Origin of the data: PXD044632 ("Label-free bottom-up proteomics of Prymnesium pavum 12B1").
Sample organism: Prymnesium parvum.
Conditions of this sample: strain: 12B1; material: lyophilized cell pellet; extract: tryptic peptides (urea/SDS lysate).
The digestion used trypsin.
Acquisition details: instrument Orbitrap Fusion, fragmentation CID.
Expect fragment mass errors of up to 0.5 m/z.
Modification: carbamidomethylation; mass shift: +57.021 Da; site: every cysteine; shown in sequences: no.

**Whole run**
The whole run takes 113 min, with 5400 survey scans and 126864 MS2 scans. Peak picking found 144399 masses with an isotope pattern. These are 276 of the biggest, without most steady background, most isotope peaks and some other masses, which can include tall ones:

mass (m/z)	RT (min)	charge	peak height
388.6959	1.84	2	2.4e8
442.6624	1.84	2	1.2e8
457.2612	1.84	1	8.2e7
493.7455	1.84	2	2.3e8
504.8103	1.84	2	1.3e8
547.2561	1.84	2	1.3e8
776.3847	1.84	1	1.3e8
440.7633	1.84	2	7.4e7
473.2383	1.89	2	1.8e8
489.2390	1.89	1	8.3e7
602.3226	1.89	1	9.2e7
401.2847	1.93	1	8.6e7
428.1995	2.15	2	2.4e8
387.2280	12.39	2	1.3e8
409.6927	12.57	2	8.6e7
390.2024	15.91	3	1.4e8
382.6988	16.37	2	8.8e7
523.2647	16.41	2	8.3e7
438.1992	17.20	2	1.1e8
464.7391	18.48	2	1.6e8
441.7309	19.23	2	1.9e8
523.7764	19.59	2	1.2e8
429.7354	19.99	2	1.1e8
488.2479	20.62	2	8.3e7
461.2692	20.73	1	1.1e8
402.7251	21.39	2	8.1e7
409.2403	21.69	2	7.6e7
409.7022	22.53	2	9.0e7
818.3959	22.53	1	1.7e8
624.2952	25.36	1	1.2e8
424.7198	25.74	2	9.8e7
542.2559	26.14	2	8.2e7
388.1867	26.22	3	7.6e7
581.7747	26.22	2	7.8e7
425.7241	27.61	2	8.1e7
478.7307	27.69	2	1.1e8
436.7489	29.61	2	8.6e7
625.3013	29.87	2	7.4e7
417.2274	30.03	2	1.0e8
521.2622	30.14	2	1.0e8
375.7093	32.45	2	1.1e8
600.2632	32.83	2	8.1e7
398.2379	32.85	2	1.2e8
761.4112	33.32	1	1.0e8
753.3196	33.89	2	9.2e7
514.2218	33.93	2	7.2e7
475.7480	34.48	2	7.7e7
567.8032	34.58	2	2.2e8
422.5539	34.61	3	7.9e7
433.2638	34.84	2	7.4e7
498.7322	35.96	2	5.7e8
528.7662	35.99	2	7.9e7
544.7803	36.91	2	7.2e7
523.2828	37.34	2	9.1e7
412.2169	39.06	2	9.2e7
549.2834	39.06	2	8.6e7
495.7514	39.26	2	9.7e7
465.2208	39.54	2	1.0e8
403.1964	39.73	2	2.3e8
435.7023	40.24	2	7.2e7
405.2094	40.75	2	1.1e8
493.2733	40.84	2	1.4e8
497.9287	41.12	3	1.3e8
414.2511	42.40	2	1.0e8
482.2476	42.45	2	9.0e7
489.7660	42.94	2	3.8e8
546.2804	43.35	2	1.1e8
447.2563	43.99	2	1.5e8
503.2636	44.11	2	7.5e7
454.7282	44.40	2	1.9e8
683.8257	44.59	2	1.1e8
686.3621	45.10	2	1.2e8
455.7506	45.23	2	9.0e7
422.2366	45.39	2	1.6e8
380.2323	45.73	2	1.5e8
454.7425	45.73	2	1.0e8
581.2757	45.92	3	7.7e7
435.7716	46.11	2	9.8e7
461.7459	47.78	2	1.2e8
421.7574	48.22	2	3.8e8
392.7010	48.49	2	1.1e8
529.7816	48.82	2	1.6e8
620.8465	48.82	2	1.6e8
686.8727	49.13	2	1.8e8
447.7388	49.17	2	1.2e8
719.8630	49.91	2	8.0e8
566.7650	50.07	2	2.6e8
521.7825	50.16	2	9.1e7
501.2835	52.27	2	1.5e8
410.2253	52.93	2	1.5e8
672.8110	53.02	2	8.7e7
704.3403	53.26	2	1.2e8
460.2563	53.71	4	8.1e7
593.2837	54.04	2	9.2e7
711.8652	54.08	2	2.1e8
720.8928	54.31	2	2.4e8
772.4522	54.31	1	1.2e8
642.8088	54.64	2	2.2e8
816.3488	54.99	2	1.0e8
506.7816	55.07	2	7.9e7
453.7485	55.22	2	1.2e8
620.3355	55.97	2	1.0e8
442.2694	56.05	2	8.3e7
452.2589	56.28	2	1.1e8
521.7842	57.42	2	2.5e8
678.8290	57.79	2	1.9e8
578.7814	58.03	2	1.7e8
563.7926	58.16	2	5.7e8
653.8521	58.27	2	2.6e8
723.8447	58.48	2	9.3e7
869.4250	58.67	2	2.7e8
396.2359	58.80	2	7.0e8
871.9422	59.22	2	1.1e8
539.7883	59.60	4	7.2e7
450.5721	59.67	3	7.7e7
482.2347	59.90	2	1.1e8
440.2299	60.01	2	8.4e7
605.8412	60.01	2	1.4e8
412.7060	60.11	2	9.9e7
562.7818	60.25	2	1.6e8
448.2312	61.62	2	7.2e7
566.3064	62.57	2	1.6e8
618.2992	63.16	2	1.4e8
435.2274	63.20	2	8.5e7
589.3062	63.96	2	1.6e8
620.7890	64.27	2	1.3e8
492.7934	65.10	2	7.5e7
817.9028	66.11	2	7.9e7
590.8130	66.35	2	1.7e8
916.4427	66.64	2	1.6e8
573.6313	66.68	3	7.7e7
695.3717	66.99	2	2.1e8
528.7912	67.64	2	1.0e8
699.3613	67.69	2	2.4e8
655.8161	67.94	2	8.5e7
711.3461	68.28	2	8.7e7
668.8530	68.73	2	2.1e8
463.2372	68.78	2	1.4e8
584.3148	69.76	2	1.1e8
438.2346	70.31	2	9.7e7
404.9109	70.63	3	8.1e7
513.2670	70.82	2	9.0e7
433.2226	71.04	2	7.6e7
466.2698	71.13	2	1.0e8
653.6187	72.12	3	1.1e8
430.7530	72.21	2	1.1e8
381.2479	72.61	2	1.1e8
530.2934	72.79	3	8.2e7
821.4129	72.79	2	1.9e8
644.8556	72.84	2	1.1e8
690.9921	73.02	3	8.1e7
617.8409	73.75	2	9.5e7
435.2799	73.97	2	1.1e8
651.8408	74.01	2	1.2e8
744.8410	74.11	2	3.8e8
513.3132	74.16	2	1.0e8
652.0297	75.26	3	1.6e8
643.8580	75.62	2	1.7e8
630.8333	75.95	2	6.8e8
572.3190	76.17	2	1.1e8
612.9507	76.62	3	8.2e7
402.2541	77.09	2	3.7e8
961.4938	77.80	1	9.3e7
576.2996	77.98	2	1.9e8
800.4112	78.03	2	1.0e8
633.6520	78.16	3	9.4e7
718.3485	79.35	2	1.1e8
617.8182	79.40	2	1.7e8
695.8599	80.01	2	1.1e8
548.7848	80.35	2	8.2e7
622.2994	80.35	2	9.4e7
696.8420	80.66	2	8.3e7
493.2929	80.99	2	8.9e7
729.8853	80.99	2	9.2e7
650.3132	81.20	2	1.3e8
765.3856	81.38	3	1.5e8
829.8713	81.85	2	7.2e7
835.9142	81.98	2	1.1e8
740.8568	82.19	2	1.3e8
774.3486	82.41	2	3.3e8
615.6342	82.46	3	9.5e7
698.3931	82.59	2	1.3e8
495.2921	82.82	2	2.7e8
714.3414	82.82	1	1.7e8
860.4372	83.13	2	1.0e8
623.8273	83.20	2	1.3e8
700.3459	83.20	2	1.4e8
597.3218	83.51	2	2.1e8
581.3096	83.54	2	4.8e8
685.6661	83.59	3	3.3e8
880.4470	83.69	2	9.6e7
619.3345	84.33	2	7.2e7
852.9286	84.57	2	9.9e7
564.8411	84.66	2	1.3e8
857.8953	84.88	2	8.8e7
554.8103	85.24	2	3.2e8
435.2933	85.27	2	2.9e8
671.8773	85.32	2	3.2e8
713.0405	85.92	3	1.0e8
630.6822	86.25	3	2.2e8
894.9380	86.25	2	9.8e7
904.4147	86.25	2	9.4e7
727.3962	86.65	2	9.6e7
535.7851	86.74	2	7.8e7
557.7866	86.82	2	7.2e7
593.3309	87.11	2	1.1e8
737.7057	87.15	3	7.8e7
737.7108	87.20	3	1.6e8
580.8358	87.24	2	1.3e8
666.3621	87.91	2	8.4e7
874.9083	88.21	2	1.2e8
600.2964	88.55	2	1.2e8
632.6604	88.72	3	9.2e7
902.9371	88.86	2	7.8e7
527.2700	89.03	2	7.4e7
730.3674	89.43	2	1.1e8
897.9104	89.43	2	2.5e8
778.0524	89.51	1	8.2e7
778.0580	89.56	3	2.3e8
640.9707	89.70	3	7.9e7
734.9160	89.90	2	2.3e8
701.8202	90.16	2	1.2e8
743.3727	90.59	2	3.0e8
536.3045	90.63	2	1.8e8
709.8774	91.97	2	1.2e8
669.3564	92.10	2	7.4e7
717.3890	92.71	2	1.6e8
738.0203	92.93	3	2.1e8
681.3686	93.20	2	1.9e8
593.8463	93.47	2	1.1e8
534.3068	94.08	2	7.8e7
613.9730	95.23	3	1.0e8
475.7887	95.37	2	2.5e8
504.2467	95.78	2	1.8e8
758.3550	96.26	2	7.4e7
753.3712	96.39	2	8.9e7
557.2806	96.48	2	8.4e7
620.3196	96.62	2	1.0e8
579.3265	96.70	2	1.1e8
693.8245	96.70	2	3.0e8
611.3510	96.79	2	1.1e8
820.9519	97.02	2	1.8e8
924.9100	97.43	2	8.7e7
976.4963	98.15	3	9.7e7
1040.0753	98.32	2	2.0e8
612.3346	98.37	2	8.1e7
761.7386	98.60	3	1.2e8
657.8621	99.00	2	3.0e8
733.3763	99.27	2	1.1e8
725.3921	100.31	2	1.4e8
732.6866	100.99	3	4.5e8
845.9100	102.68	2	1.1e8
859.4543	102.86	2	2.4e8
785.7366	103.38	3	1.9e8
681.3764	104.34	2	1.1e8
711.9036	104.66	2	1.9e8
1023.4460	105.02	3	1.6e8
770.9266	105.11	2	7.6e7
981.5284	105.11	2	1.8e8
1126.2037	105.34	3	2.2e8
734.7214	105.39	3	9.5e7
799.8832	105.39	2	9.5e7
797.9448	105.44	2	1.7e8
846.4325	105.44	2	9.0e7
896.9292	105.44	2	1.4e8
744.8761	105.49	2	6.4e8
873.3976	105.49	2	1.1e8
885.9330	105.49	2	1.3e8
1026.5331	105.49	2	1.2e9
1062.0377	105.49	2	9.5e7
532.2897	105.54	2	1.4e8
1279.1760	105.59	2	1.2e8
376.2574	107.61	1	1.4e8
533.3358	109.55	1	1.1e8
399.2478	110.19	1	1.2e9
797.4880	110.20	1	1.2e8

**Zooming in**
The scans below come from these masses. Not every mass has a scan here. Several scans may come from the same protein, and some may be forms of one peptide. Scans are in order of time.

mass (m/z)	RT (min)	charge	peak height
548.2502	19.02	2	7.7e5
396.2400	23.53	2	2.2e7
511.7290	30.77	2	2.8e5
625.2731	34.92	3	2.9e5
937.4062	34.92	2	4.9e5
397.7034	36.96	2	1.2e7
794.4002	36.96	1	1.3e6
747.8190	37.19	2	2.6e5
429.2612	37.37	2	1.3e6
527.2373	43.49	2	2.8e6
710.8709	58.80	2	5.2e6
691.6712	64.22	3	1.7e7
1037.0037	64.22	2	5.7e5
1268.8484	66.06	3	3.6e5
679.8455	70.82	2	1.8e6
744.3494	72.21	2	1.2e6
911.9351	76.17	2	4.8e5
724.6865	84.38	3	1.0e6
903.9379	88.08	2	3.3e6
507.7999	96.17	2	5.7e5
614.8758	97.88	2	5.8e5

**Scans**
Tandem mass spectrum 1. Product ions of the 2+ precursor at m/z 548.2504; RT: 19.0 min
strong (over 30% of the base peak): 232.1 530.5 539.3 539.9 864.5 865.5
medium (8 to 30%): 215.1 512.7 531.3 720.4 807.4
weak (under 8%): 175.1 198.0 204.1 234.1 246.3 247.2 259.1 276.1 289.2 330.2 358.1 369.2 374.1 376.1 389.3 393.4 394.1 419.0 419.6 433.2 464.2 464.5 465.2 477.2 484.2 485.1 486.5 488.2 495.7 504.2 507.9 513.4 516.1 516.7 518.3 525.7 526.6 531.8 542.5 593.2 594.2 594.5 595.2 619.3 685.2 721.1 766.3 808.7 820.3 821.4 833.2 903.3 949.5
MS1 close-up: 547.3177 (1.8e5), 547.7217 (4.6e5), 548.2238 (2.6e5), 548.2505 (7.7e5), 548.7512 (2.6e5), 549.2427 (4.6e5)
First choice: ACGSTTELEK [99%]
Marked peaks:
- 276.1: y2
- 389.3: y3
- 518.3: y4
- 619.3: y5
- 720.4: y6
- 807.4: y7
- 864.5: y8
- 512.7: y9 2+
- 232.1: b2
- 289.2: b3
- 376.1: b4
- 477.2: b5
- 820.3: b8
- 949.5: b9
- 215.1: b2-NH3
- 358.1: b4-H2O
- 204.1: a2
- 539.3: prec-H2O 2+
- 865.5: y8 M+1

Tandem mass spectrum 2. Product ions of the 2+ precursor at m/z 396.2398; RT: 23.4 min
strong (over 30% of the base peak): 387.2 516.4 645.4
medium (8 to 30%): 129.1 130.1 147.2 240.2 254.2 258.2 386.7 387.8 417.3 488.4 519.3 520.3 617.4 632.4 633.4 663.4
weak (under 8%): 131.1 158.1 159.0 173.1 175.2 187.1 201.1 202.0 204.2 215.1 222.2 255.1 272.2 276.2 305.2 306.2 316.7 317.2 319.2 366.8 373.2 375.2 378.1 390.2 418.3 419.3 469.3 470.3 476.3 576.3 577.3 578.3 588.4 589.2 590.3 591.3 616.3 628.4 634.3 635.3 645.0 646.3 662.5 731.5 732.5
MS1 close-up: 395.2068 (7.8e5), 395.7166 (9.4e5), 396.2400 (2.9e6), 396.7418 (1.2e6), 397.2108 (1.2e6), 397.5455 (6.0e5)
First choice: QFKAIGK [99%]
Marked peaks:
- 147.2: y1
- 204.2: y2
- 317.2: y3
- 516.4: y5
- 663.4: y6
- 276.2: b2
- 588.4: b5
- 645.4: b6
- 129.1: y1-H2O
- 130.1: y1-NH3
- 187.1: y2-NH3
- 258.2: b2-H2O
- 628.4: b6-NH3
- 387.2: prec-H2O 2+

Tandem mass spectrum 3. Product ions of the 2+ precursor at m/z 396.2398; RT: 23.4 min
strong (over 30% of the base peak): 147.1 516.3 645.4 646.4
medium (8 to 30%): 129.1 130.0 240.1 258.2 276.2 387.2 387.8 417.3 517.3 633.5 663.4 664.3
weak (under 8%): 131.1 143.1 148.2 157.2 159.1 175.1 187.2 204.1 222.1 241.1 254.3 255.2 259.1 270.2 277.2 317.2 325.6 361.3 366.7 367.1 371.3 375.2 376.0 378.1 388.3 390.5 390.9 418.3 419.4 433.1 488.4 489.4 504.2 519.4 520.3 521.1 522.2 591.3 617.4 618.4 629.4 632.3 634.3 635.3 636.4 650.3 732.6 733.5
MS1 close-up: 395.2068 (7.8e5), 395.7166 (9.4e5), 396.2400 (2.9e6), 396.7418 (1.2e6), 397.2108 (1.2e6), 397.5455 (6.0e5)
Same precursor as scan 2 and at about the same time. Shared peaks include scan 2's b2, b6, y1, y2, y3, y5 and y6.
First choice: QFKAIGK [95%]
Marked peaks:
- 147.1: y1
- 204.1: y2
- 317.2: y3
- 516.3: y5
- 663.4: y6
- 276.2: b2
- 645.4: b6
- 129.1: y1-H2O
- 258.2: b2-H2O
- 617.4: a6

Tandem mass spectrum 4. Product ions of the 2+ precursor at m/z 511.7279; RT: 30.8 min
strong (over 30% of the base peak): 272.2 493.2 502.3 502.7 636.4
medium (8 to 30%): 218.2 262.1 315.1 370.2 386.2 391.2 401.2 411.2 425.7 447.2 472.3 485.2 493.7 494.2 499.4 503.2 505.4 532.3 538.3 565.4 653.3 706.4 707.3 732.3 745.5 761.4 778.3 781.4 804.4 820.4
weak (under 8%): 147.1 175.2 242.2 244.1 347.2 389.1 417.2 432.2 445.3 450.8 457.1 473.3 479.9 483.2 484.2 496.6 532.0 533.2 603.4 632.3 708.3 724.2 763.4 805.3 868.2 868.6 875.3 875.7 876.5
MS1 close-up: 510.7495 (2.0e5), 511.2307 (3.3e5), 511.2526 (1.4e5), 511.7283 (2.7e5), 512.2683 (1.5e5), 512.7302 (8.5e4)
First choice: GPSGADFESR [99%]
Marked peaks:
- 175.2: y1
- 262.1: y2
- 391.2: y3
- 538.3: y4
- 653.3: y5
- 724.2: y6
- 781.4: y7
- 868.2: y8
- 483.2: y9 2+
- 242.2: b3
- 370.2: b5
- 485.2: b6
- 632.3: b7
- 761.4: b8
- 244.1: y2-H2O
- 636.4: y5-NH3
- 706.4: y6-H2O
- 707.3: y6-NH3
- 763.4: y7-H2O
- 502.7: prec-H2O 2+
- 708.3: y6-NH3 M+1

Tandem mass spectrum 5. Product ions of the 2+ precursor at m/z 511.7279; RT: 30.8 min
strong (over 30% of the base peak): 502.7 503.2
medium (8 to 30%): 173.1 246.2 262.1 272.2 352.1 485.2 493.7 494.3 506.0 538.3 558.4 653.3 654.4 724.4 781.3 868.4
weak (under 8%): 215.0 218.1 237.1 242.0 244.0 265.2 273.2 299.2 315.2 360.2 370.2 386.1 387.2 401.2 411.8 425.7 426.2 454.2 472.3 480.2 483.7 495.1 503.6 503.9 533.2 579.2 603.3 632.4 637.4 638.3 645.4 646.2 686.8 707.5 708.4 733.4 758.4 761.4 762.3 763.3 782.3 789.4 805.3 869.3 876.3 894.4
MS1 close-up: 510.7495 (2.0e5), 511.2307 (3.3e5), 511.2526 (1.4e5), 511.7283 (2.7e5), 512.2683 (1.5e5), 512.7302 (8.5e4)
The same precursor as scan 4 and at about the same time. The peaks in common include that scan's b7, b8, y2, y4, y5, y6, y7 and y8.
First choice: GPSGADFESR [99%]
Marked peaks:
- 262.1: y2
- 538.3: y4
- 653.3: y5
- 724.4: y6
- 781.3: y7
- 868.4: y8
- 242.0: b3
- 299.2: b4
- 370.2: b5
- 485.2: b6
- 632.4: b7
- 761.4: b8
- 352.1: b5-H2O
- 502.7: prec-H2O 2+
- 782.3: y7 M+1
- 869.3: y8 M+1

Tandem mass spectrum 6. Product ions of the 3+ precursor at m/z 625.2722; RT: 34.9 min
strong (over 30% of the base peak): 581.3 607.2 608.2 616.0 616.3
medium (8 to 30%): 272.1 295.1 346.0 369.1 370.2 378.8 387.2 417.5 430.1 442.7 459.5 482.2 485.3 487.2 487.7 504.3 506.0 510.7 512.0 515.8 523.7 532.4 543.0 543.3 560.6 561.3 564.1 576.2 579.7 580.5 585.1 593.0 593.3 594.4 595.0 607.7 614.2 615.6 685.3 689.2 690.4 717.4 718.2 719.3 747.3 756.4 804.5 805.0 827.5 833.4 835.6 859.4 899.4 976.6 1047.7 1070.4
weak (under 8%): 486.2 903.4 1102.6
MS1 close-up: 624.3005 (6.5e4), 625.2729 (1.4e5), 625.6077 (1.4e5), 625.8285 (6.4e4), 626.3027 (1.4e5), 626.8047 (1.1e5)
First choice: AEAEAAAAAAGGEGGGEGGGEGK [90%]
Marked peaks:
- 504.3: y6
- 747.3: y9
- 804.5: y10
- 272.1: b3
- 543.3: b6
- 614.2: b7
- 685.3: b8
- 756.4: b9
- 827.5: b10
- 442.7: b11 2+
- 1070.4: b13
- 593.0: b15 2+
- 616.3: y7-NH3

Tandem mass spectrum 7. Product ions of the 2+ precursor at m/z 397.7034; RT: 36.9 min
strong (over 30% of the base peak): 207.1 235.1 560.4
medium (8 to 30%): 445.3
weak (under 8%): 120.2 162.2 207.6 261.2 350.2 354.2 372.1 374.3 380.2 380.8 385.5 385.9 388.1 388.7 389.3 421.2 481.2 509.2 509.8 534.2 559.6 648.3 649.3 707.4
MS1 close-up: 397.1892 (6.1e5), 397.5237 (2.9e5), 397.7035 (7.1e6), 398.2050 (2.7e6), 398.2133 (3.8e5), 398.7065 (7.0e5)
First choice: SFDALNK [99%]
Marked peaks:
- 261.2: y2
- 374.3: y3
- 445.3: y4
- 560.4: y5
- 235.1: b2
- 350.2: b3
- 421.2: b4
- 534.2: b5
- 648.3: b6
- 207.1: a2
- 388.7: prec-H2O 2+
- 120.2: imm F

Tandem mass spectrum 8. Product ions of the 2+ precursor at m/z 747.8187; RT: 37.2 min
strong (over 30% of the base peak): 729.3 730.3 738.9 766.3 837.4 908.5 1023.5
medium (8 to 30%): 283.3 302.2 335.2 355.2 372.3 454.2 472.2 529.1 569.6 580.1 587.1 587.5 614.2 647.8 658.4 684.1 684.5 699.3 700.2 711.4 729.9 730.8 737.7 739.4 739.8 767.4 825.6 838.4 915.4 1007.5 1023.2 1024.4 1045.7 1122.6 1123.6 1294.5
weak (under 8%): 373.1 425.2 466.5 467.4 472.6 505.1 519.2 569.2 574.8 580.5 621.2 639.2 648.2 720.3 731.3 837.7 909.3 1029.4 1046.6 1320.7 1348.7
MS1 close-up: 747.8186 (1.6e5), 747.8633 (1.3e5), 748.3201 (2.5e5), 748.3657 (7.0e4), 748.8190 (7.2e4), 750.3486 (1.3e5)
First choice: AEGDVDAAGENMTSK [99%]
Marked peaks:
- 335.2: y3
- 580.5: y5
- 766.3: y7
- 837.4: y8
- 908.5: y9
- 1023.5: y10
- 1122.6: y11
- 1294.5: y13
- 647.8: y13 2+
- 373.1: b4
- 472.2: b5
- 658.4: b7
- 729.3: b8
- 915.4: b10
- 1029.4: b11
- 355.2: b4-H2O
- 454.2: b5-H2O
- 569.2: b6-H2O
- 711.4: b8-H2O
- 738.9: prec-H2O 2+
- 767.4: y7 M+1
- 909.3: y9 M+1
- 1024.4: y10 M+1

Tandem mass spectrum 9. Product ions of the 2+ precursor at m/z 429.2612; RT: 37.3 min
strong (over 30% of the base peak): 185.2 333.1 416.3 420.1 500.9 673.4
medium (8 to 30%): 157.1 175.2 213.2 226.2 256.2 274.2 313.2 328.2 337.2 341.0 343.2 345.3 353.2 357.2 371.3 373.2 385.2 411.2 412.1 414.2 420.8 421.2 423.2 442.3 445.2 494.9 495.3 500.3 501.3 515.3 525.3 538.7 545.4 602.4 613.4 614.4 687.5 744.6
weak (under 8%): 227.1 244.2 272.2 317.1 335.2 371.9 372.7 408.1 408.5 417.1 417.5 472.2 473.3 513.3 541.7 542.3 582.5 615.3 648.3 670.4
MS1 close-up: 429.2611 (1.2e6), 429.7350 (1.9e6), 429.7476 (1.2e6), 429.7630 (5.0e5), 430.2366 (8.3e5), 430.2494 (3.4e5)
First choice: LAASVAAVR [99%]
Marked peaks:
- 175.2: y1
- 274.2: y2
- 345.3: y3
- 416.3: y4
- 515.3: y5
- 602.4: y6
- 673.4: y7
- 337.2: y7 2+
- 744.6: y8
- 185.2: b2
- 256.2: b3
- 343.2: b4
- 442.3: b5
- 513.3: b6
- 495.3: b6-H2O
- 157.1: y1-H2O or a2
- 328.2: y3-NH3 or y7-H2O 2+
- 420.1: prec-H2O 2+
- 417.1: y4 M+1

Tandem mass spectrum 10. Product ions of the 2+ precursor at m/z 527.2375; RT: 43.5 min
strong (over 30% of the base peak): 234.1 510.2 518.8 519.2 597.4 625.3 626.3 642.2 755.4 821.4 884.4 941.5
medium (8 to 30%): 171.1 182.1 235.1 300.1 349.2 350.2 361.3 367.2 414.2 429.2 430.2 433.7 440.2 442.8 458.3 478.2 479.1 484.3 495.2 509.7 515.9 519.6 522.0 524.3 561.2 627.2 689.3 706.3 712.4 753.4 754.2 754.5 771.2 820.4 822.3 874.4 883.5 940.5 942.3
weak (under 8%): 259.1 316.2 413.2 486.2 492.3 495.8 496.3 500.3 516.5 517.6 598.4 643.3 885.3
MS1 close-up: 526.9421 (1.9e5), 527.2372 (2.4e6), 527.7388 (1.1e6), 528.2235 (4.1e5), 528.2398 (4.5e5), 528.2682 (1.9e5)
First choice: LGEEFEDSK [99%]
Marked peaks:
- 234.1: y2
- 349.2: y3
- 478.2: y4
- 625.3: y5
- 754.2: y6
- 883.5: y7
- 940.5: y8
- 171.1: b2
- 300.1: b3
- 429.2: b4
- 820.4: b7

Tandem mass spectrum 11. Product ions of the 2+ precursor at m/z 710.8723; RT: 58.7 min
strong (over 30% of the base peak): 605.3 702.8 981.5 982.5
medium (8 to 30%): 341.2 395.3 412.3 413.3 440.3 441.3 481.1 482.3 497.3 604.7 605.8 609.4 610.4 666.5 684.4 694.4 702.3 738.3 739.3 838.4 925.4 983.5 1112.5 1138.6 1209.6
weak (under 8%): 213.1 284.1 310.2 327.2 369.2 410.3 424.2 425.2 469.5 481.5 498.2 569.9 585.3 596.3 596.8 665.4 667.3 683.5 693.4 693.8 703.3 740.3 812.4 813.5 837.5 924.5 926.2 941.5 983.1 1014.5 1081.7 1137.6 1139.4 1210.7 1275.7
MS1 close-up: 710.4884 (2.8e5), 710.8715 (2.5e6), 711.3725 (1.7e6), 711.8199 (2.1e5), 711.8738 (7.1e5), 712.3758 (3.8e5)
First choice: VLAGVGSVEQGNYK [99%]
Marked peaks:
- 310.2: y2
- 424.2: y3
- 481.1: y4
- 609.4: y5
- 738.3: y6
- 837.5: y7
- 924.5: y8
- 981.5: y9
- 1137.6: y11
- 605.3: y12 2+
- 213.1: b2
- 284.1: b3
- 341.2: b4
- 440.3: b5
- 497.3: b6
- 683.5: b8
- 812.4: b9
- 665.4: b8-H2O
- 412.3: a5
- 702.8: prec-NH3 2+

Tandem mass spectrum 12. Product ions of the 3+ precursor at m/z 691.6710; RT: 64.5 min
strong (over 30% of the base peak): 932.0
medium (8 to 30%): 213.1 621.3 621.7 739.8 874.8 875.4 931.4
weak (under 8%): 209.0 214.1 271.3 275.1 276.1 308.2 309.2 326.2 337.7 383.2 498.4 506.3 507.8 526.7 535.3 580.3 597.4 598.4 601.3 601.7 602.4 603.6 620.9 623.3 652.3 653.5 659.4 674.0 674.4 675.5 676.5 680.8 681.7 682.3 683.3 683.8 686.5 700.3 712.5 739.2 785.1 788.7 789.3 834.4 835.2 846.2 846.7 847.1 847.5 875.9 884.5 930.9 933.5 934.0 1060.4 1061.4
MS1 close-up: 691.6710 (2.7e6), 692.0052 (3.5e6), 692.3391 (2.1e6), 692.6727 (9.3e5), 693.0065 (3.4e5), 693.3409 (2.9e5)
First choice: VIIGDVDCTSPGGKPLCER [99%]
Marked peaks:
- 674.4: y5
- 874.8: y16 2+
- 931.4: y17 2+
- 621.3: y17 3+
- 213.1: b2
- 326.2: b3
- 383.2: b4
- 597.4: b6
- 308.2: b3-H2O
- 739.8: b15-H2O 2+
- 675.5: y5 M+1

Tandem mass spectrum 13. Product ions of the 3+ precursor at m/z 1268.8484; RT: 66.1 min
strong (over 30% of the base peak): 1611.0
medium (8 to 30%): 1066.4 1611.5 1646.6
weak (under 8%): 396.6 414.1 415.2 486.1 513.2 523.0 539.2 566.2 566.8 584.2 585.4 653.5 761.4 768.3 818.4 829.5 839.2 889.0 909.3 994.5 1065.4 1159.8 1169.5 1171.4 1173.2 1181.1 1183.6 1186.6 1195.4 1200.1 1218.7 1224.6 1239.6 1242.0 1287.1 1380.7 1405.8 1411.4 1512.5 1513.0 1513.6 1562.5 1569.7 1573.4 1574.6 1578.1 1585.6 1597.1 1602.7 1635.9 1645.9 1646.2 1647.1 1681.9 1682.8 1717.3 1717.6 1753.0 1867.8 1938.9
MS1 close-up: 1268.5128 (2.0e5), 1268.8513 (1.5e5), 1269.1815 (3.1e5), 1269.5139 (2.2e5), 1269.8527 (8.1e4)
First choice: AVEAAAAPVPGAEEEDDEDEDEDEDEEGEVEEKEK selected as M+1 [90%]
Marked peaks:
- 761.4: y6
- 1512.5: y26 2+
- 1611.0: y28 2+
- 1646.6: y29 2+
- 1681.9: y30 2+
- 1717.3: y31 2+
- 513.2: b6
- 584.2: b7
- 566.2: b7-H2O

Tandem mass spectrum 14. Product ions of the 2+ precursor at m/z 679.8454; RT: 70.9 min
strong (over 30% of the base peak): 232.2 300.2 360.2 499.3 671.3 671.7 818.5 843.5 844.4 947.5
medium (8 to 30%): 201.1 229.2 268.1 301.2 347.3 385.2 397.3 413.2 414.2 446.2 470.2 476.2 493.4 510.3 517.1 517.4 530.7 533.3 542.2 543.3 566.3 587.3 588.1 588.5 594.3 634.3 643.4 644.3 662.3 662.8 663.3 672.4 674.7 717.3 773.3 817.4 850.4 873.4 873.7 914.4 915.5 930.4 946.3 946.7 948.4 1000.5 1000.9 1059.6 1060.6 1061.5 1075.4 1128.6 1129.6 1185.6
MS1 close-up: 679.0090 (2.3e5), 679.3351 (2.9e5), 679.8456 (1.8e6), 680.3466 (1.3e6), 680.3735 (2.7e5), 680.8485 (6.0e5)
First choice: DLAIETENLQGR [99%]
Marked peaks:
- 232.2: y2
- 360.2: y3
- 587.3: y5
- 817.4: y7
- 946.3: y8
- 1059.6: y9
- 229.2: b2
- 300.2: b3
- 413.2: b4
- 542.2: b5
- 643.4: b6
- 201.1: a2
- 385.2: a4
- 671.7: prec-NH3 2+

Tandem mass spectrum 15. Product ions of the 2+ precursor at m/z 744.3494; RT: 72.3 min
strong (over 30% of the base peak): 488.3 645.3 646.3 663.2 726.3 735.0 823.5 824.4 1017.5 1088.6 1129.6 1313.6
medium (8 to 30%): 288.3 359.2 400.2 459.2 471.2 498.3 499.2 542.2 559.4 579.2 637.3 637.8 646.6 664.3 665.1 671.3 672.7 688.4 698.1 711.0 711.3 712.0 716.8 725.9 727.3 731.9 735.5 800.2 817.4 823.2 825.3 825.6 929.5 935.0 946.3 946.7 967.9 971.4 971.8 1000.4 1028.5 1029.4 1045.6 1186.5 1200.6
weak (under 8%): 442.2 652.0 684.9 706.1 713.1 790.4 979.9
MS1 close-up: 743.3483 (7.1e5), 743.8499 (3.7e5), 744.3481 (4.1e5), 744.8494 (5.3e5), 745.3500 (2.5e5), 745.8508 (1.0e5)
First choice: GAEAAAAEEEAEALR [99%]
Marked peaks:
- 288.3: y2
- 359.2: y3
- 488.3: y4
- 559.4: y5
- 688.4: y6
- 817.4: y7
- 946.3: y8
- 1017.5: y9
- 1088.6: y10
- 400.2: b5
- 471.2: b6
- 542.2: b7
- 800.2: b9
- 929.5: b10
- 1000.4: b11
- 1129.6: b12
- 1200.6: b13
- 1313.6: b14
- 735.0: prec-H2O 2+

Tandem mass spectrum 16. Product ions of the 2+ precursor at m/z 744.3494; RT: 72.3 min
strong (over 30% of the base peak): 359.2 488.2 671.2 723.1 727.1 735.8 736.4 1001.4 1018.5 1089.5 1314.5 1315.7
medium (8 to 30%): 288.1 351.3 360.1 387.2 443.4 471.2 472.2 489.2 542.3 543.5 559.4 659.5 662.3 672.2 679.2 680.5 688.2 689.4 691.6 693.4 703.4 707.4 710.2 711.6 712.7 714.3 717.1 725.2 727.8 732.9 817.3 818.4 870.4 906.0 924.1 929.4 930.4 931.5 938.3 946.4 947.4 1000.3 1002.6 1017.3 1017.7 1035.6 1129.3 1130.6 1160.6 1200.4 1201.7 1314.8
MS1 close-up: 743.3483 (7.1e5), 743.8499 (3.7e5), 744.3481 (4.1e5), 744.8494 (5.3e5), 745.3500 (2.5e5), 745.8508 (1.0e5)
The same precursor as scan 15 and at about the same time. Shared peaks include that scan's b13, y2, y3, y4, y6, y7, y8 and y9.
First choice: GAEAAAAEEEAEALR [99%]
Marked peaks:
- 288.1: y2
- 359.2: y3
- 488.2: y4
- 688.2: y6
- 817.3: y7
- 946.4: y8
- 1017.3: y9
- 680.5: y13 2+
- 671.2: b8
- 1000.3: b11
- 1129.3: b12
- 1200.4: b13
- 471.2: b6 or y4-NH3
- 542.3: b7 or y5-NH3
- 929.4: b10 or y8-NH3
- 489.2: y4 M+1
- 672.2: b8 M+1

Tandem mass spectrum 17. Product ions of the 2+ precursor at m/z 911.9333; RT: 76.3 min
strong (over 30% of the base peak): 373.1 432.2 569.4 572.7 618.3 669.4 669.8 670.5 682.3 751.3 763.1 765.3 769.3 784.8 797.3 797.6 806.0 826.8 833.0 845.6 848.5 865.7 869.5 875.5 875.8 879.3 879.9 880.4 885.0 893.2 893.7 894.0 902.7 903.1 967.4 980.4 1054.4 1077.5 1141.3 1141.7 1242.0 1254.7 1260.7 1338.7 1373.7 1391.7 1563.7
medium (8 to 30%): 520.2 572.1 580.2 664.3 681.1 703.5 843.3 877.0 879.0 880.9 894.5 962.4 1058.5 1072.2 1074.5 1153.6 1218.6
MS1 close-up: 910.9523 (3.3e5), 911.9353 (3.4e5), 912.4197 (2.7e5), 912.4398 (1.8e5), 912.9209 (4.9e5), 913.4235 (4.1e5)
First choice: GTAPIELSSSDM[Oxidation]SVGDLK [99%]
Marked peaks:
- 432.2: y4
- 618.3: y6
- 765.3: y7
- 880.4: y8
- 967.4: y9
- 1054.4: y10
- 1254.7: y12
- 797.3: y15 2+
- 833.0: y16 2+
- 569.4: b6
- 682.3: b7
- 769.3: b8
- 1058.5: b11
- 1391.7: b14
- 1563.7: b16
- 664.3: b7-H2O
- 751.3: b8-H2O
- 903.1: prec-H2O 2+

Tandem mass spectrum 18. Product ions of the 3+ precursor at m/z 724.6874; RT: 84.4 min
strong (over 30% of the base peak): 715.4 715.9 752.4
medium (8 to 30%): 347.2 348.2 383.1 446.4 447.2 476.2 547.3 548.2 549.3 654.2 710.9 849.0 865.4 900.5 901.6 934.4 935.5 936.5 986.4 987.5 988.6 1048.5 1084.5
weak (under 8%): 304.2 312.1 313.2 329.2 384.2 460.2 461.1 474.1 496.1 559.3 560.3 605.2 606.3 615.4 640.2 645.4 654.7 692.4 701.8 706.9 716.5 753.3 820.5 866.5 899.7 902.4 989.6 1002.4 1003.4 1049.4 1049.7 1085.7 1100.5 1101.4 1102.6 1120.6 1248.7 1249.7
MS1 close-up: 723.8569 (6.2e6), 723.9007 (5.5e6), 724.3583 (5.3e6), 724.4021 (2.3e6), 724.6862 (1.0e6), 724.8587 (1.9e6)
First choice: LSAEHQVLSADGVIFEGDER [90%]
Marked peaks:
- 304.2: y2
- 476.2: y4
- 752.4: y6
- 865.4: y7
- 986.4: y18 2+
- 654.2: b13 2+
- 710.9: b14 2+
- 849.0: b16 2+
- 1003.4: y9-H2O
- 383.1: b4-H2O or b7 2+
- 753.3: y6 M+1
- 866.5: y7 M+1

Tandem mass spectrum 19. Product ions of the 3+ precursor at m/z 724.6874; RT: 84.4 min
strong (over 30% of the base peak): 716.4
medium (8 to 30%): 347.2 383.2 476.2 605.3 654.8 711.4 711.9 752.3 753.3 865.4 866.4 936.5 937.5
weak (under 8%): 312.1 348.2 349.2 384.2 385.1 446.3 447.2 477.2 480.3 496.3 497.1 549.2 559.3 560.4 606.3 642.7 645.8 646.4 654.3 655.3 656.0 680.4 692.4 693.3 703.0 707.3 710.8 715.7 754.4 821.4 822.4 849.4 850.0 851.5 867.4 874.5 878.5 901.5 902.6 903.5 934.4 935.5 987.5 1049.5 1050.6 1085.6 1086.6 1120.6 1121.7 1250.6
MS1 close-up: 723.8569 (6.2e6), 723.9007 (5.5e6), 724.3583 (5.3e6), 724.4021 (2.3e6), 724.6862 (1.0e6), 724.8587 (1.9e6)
The same precursor as scan 18 and at about the same time. Shared peaks include that scan's b14 2+, y4, y6 and y7.
First choice: LSAEHQVLSADGVIFEGDER [90%]
Marked peaks:
- 476.2: y4
- 605.3: y5
- 752.3: y6
- 865.4: y7
- 878.5: b8
- 654.8: b13 2+
- 711.4: b14 2+
- 937.5: a9
- 383.2: b4-H2O or b7 2+
- 606.3: y5 M+1

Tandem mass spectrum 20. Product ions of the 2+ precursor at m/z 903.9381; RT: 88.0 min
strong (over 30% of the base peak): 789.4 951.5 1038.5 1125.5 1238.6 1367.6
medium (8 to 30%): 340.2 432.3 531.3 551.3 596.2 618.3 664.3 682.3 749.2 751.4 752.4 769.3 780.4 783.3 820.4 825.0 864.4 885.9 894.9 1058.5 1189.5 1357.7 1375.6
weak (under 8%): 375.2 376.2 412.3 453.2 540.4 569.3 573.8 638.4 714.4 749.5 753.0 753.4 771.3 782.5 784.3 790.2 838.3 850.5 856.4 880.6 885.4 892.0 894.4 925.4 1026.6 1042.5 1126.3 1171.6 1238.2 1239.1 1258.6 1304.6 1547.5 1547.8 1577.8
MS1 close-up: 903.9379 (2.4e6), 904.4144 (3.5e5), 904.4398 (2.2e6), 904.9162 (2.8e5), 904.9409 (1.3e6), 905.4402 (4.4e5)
Against scan 17, this peptide measures about 15.99 Da lighter. The peaks in common include scan 17's b6, b7, b8, b11, y4 and y6. Shifted by that mass: scan 17's b14 to 1375.6, y7 to 749.2, y8 to 864.4, y9 to 951.5, y10 to 1038.5.
First choice: GTAPIELSSSDMSVGDLK [99%]
Marked peaks:
- 375.2: y3
- 432.3: y4
- 531.3: y5
- 618.3: y6
- 749.2: y7
- 864.4: y8
- 951.5: y9
- 1038.5: y10
- 1125.5: y11
- 1238.6: y12
- 1367.6: y13
- 1577.8: y15
- 789.4: y15 2+
- 825.0: y16 2+
- 569.3: b6
- 682.3: b7
- 769.3: b8
- 856.4: b9
- 1058.5: b11
- 1189.5: b12
- 1375.6: b14
- 780.4: y15-H2O 2+
- 551.3: b6-H2O
- 664.3: b7-H2O
- 751.4: b8-H2O
- 925.4: b10-H2O
- 1171.6: b12-H2O
- 1258.6: b13-H2O
- 1357.7: b14-H2O
- 412.3: a5
- 894.9: prec-H2O 2+
- 752.4: b8-H2O M+1

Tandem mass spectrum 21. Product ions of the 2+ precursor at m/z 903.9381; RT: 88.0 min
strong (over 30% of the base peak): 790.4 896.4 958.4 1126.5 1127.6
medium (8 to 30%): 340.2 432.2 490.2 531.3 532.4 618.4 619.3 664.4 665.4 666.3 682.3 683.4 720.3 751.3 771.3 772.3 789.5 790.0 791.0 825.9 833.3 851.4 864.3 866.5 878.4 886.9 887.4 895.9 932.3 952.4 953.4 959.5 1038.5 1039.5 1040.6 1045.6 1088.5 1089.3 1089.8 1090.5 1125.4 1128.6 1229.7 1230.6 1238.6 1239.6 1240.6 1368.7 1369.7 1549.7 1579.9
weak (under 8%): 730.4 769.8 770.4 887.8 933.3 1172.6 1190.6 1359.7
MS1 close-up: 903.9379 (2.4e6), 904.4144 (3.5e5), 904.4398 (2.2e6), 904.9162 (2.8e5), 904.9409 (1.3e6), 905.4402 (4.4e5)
Same precursor as scan 20 and at about the same time. The peaks in common include scan 20's y4, y5, y6, y8, y10, y11, y12 and y15 2+.
First choice: GTAPIELSSSDMSVGDLK [90%]
Marked peaks:
- 432.2: y4
- 531.3: y5
- 618.4: y6
- 864.3: y8
- 1038.5: y10
- 1125.4: y11
- 1238.6: y12
- 789.5: y15 2+
- 682.3: b7
- 664.4: b7-H2O
- 751.3: b8-H2O
- 1040.6: b11-H2O
- 1172.6: b12-NH3

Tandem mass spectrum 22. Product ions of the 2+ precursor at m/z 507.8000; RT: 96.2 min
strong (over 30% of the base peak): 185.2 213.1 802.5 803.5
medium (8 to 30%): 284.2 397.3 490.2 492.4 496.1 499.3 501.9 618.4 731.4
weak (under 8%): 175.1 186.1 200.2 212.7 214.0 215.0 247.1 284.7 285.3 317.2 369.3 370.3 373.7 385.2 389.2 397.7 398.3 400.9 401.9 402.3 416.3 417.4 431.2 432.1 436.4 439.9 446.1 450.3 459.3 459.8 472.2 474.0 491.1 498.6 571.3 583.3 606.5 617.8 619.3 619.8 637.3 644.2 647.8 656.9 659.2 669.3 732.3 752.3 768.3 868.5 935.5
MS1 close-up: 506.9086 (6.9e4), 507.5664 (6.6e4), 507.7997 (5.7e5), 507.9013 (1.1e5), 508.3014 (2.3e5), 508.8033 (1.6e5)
First choice: LVALWDGLK [99%]
Marked peaks:
- 317.2: y3
- 432.1: y4
- 618.4: y5
- 731.4: y6
- 802.5: y7
- 213.1: b2
- 284.2: b3
- 397.3: b4
- 583.3: b5
- 868.5: b8
- 185.2: a2
- 619.3: y5 M+1
- 732.3: y6 M+1
- 803.5: y7 M+1

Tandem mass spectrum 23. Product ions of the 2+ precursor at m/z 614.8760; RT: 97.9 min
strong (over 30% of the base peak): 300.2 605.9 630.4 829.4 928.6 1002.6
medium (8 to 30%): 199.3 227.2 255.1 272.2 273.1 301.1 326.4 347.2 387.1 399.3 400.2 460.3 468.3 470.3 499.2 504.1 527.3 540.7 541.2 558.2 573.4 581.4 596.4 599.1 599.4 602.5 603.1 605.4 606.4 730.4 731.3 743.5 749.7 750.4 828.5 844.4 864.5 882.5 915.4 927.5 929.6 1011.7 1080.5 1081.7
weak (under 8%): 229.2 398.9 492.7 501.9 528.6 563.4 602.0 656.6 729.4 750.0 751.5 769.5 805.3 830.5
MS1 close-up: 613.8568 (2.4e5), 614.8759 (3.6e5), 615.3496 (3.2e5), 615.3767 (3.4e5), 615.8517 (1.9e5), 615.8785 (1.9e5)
First choice: LLSATLGLLEAK [99%]
Marked peaks:
- 347.2: y3
- 460.3: y4
- 573.4: y5
- 630.4: y6
- 743.5: y7
- 844.4: y8
- 915.4: y9
- 1002.6: y10
- 501.9: y10 2+
- 227.2: b2
- 599.4: b6
- 656.6: b7
- 769.5: b8
- 882.5: b9
- 1011.7: b10
- 492.7: y10-H2O 2+
- 468.3: b5-H2O
- 581.4: b6-H2O
- 864.5: b9-H2O
- 199.3: a2
- 605.9: prec-H2O 2+

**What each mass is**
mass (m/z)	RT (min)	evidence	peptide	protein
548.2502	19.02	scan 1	ACGSTTELEK	Phospholipid-transporting ATPase (A0AB34ITL4)
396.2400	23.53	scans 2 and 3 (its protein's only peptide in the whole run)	QFKAIGK	Transcription factor CBF/NF-Y/archaeal histone domain-containing protein (A0AB34ITV8) (rests on one peptide)
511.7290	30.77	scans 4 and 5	GPSGADFESR	Adenylate kinase (A0AB34K562)
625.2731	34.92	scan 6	AEAEAAAAAAGGEGGGEGGGEGK	Protein unc-45 homolog B (A0AB34IH71)
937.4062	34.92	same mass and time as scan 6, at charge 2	AEAEAAAAAAGGEGGGEGGGEGK	Protein unc-45 homolog B (A0AB34IH71)
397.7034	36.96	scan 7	SFDALNK	Thioredoxin domain-containing protein (A0AB34JWW3)
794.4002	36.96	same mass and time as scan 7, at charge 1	SFDALNK	Thioredoxin domain-containing protein (A0AB34JWW3)
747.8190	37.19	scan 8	AEGDVDAAGENMTSK	Adenylate kinase (A0AB34K562)
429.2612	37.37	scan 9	LAASVAAVR	Protein unc-45 homolog B (A0AB34IH71)
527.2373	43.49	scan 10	LGEEFEDSK	Thioredoxin domain-containing protein (A0AB34JWW3)
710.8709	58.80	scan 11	VLAGVGSVEQGNYK	Ubiquitin-like domain-containing protein (A0AB34JWK9)
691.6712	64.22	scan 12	VIIGDVDCTSPGGKPLCER	Thioredoxin domain-containing protein (A0AB34JWW3)
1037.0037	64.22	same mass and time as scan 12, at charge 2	VIIGDVDCTSPGGKPLCER	Thioredoxin domain-containing protein (A0AB34JWW3)
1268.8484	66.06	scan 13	AVEAAAAPVPGAEEEDDEDEDEDEDEEGEVEEKEK selected as M+1	Adenylate kinase (A0AB34K562)
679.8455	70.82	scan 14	DLAIETENLQGR	Phospholipid-transporting ATPase (A0AB34ITL4)
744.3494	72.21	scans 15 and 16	GAEAAAAEEEAEALR	Protein unc-45 homolog B (A0AB34IH71)
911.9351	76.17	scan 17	GTAPIELSSSDM[Oxidation]SVGDLK	Ubiquitin-like domain-containing protein (A0AB34JWK9)
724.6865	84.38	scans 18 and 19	LSAEHQVLSADGVIFEGDER	Ubiquitin-like domain-containing protein (A0AB34JWK9)
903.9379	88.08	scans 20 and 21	GTAPIELSSSDMSVGDLK	Ubiquitin-like domain-containing protein (A0AB34JWK9)
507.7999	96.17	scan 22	LVALWDGLK	Adenylate kinase (A0AB34K562)
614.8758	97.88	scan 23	LLSATLGLLEAK	Protein unc-45 homolog B (A0AB34IH71)

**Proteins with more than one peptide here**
- Scans 1 and 14: 2 peptides of Phospholipid-transporting ATPase (AB1Y20_008228, A0AB34ITL4). These scans cover residues 687-696 and 1161-1172 of its 1206 residues.
- Scans 4, 5, 8, 13 and 22: 4 peptides of Adenylate kinase (AB1Y20_008904, A0AB34K562). These scans cover residues 296-330, 1952-1961, 2106-2120 and 2130-2138 of its 2154 residues.
- Scans 6, 9, 15, 16 and 23: 4 peptides of Protein unc-45 homolog B (AB1Y20_011741, A0AB34IH71). These scans cover residues 265-287, 293-307, 325-333 and 561-572 of its 1054 residues.
- Scans 7, 10 and 12: 3 peptides of Thioredoxin domain-containing protein (AB1Y20_015108, A0AB34JWW3). These scans cover residues 60-68, 70-88 and 115-121 of its 224 residues.
- Scans 11, 17, 18, 19, 20 and 21: 3 peptides of Ubiquitin-like domain-containing protein (AB1Y20_019679, A0AB34JWK9). These scans cover residues 12-25, 82-101 and 183-200 of its 300 residues.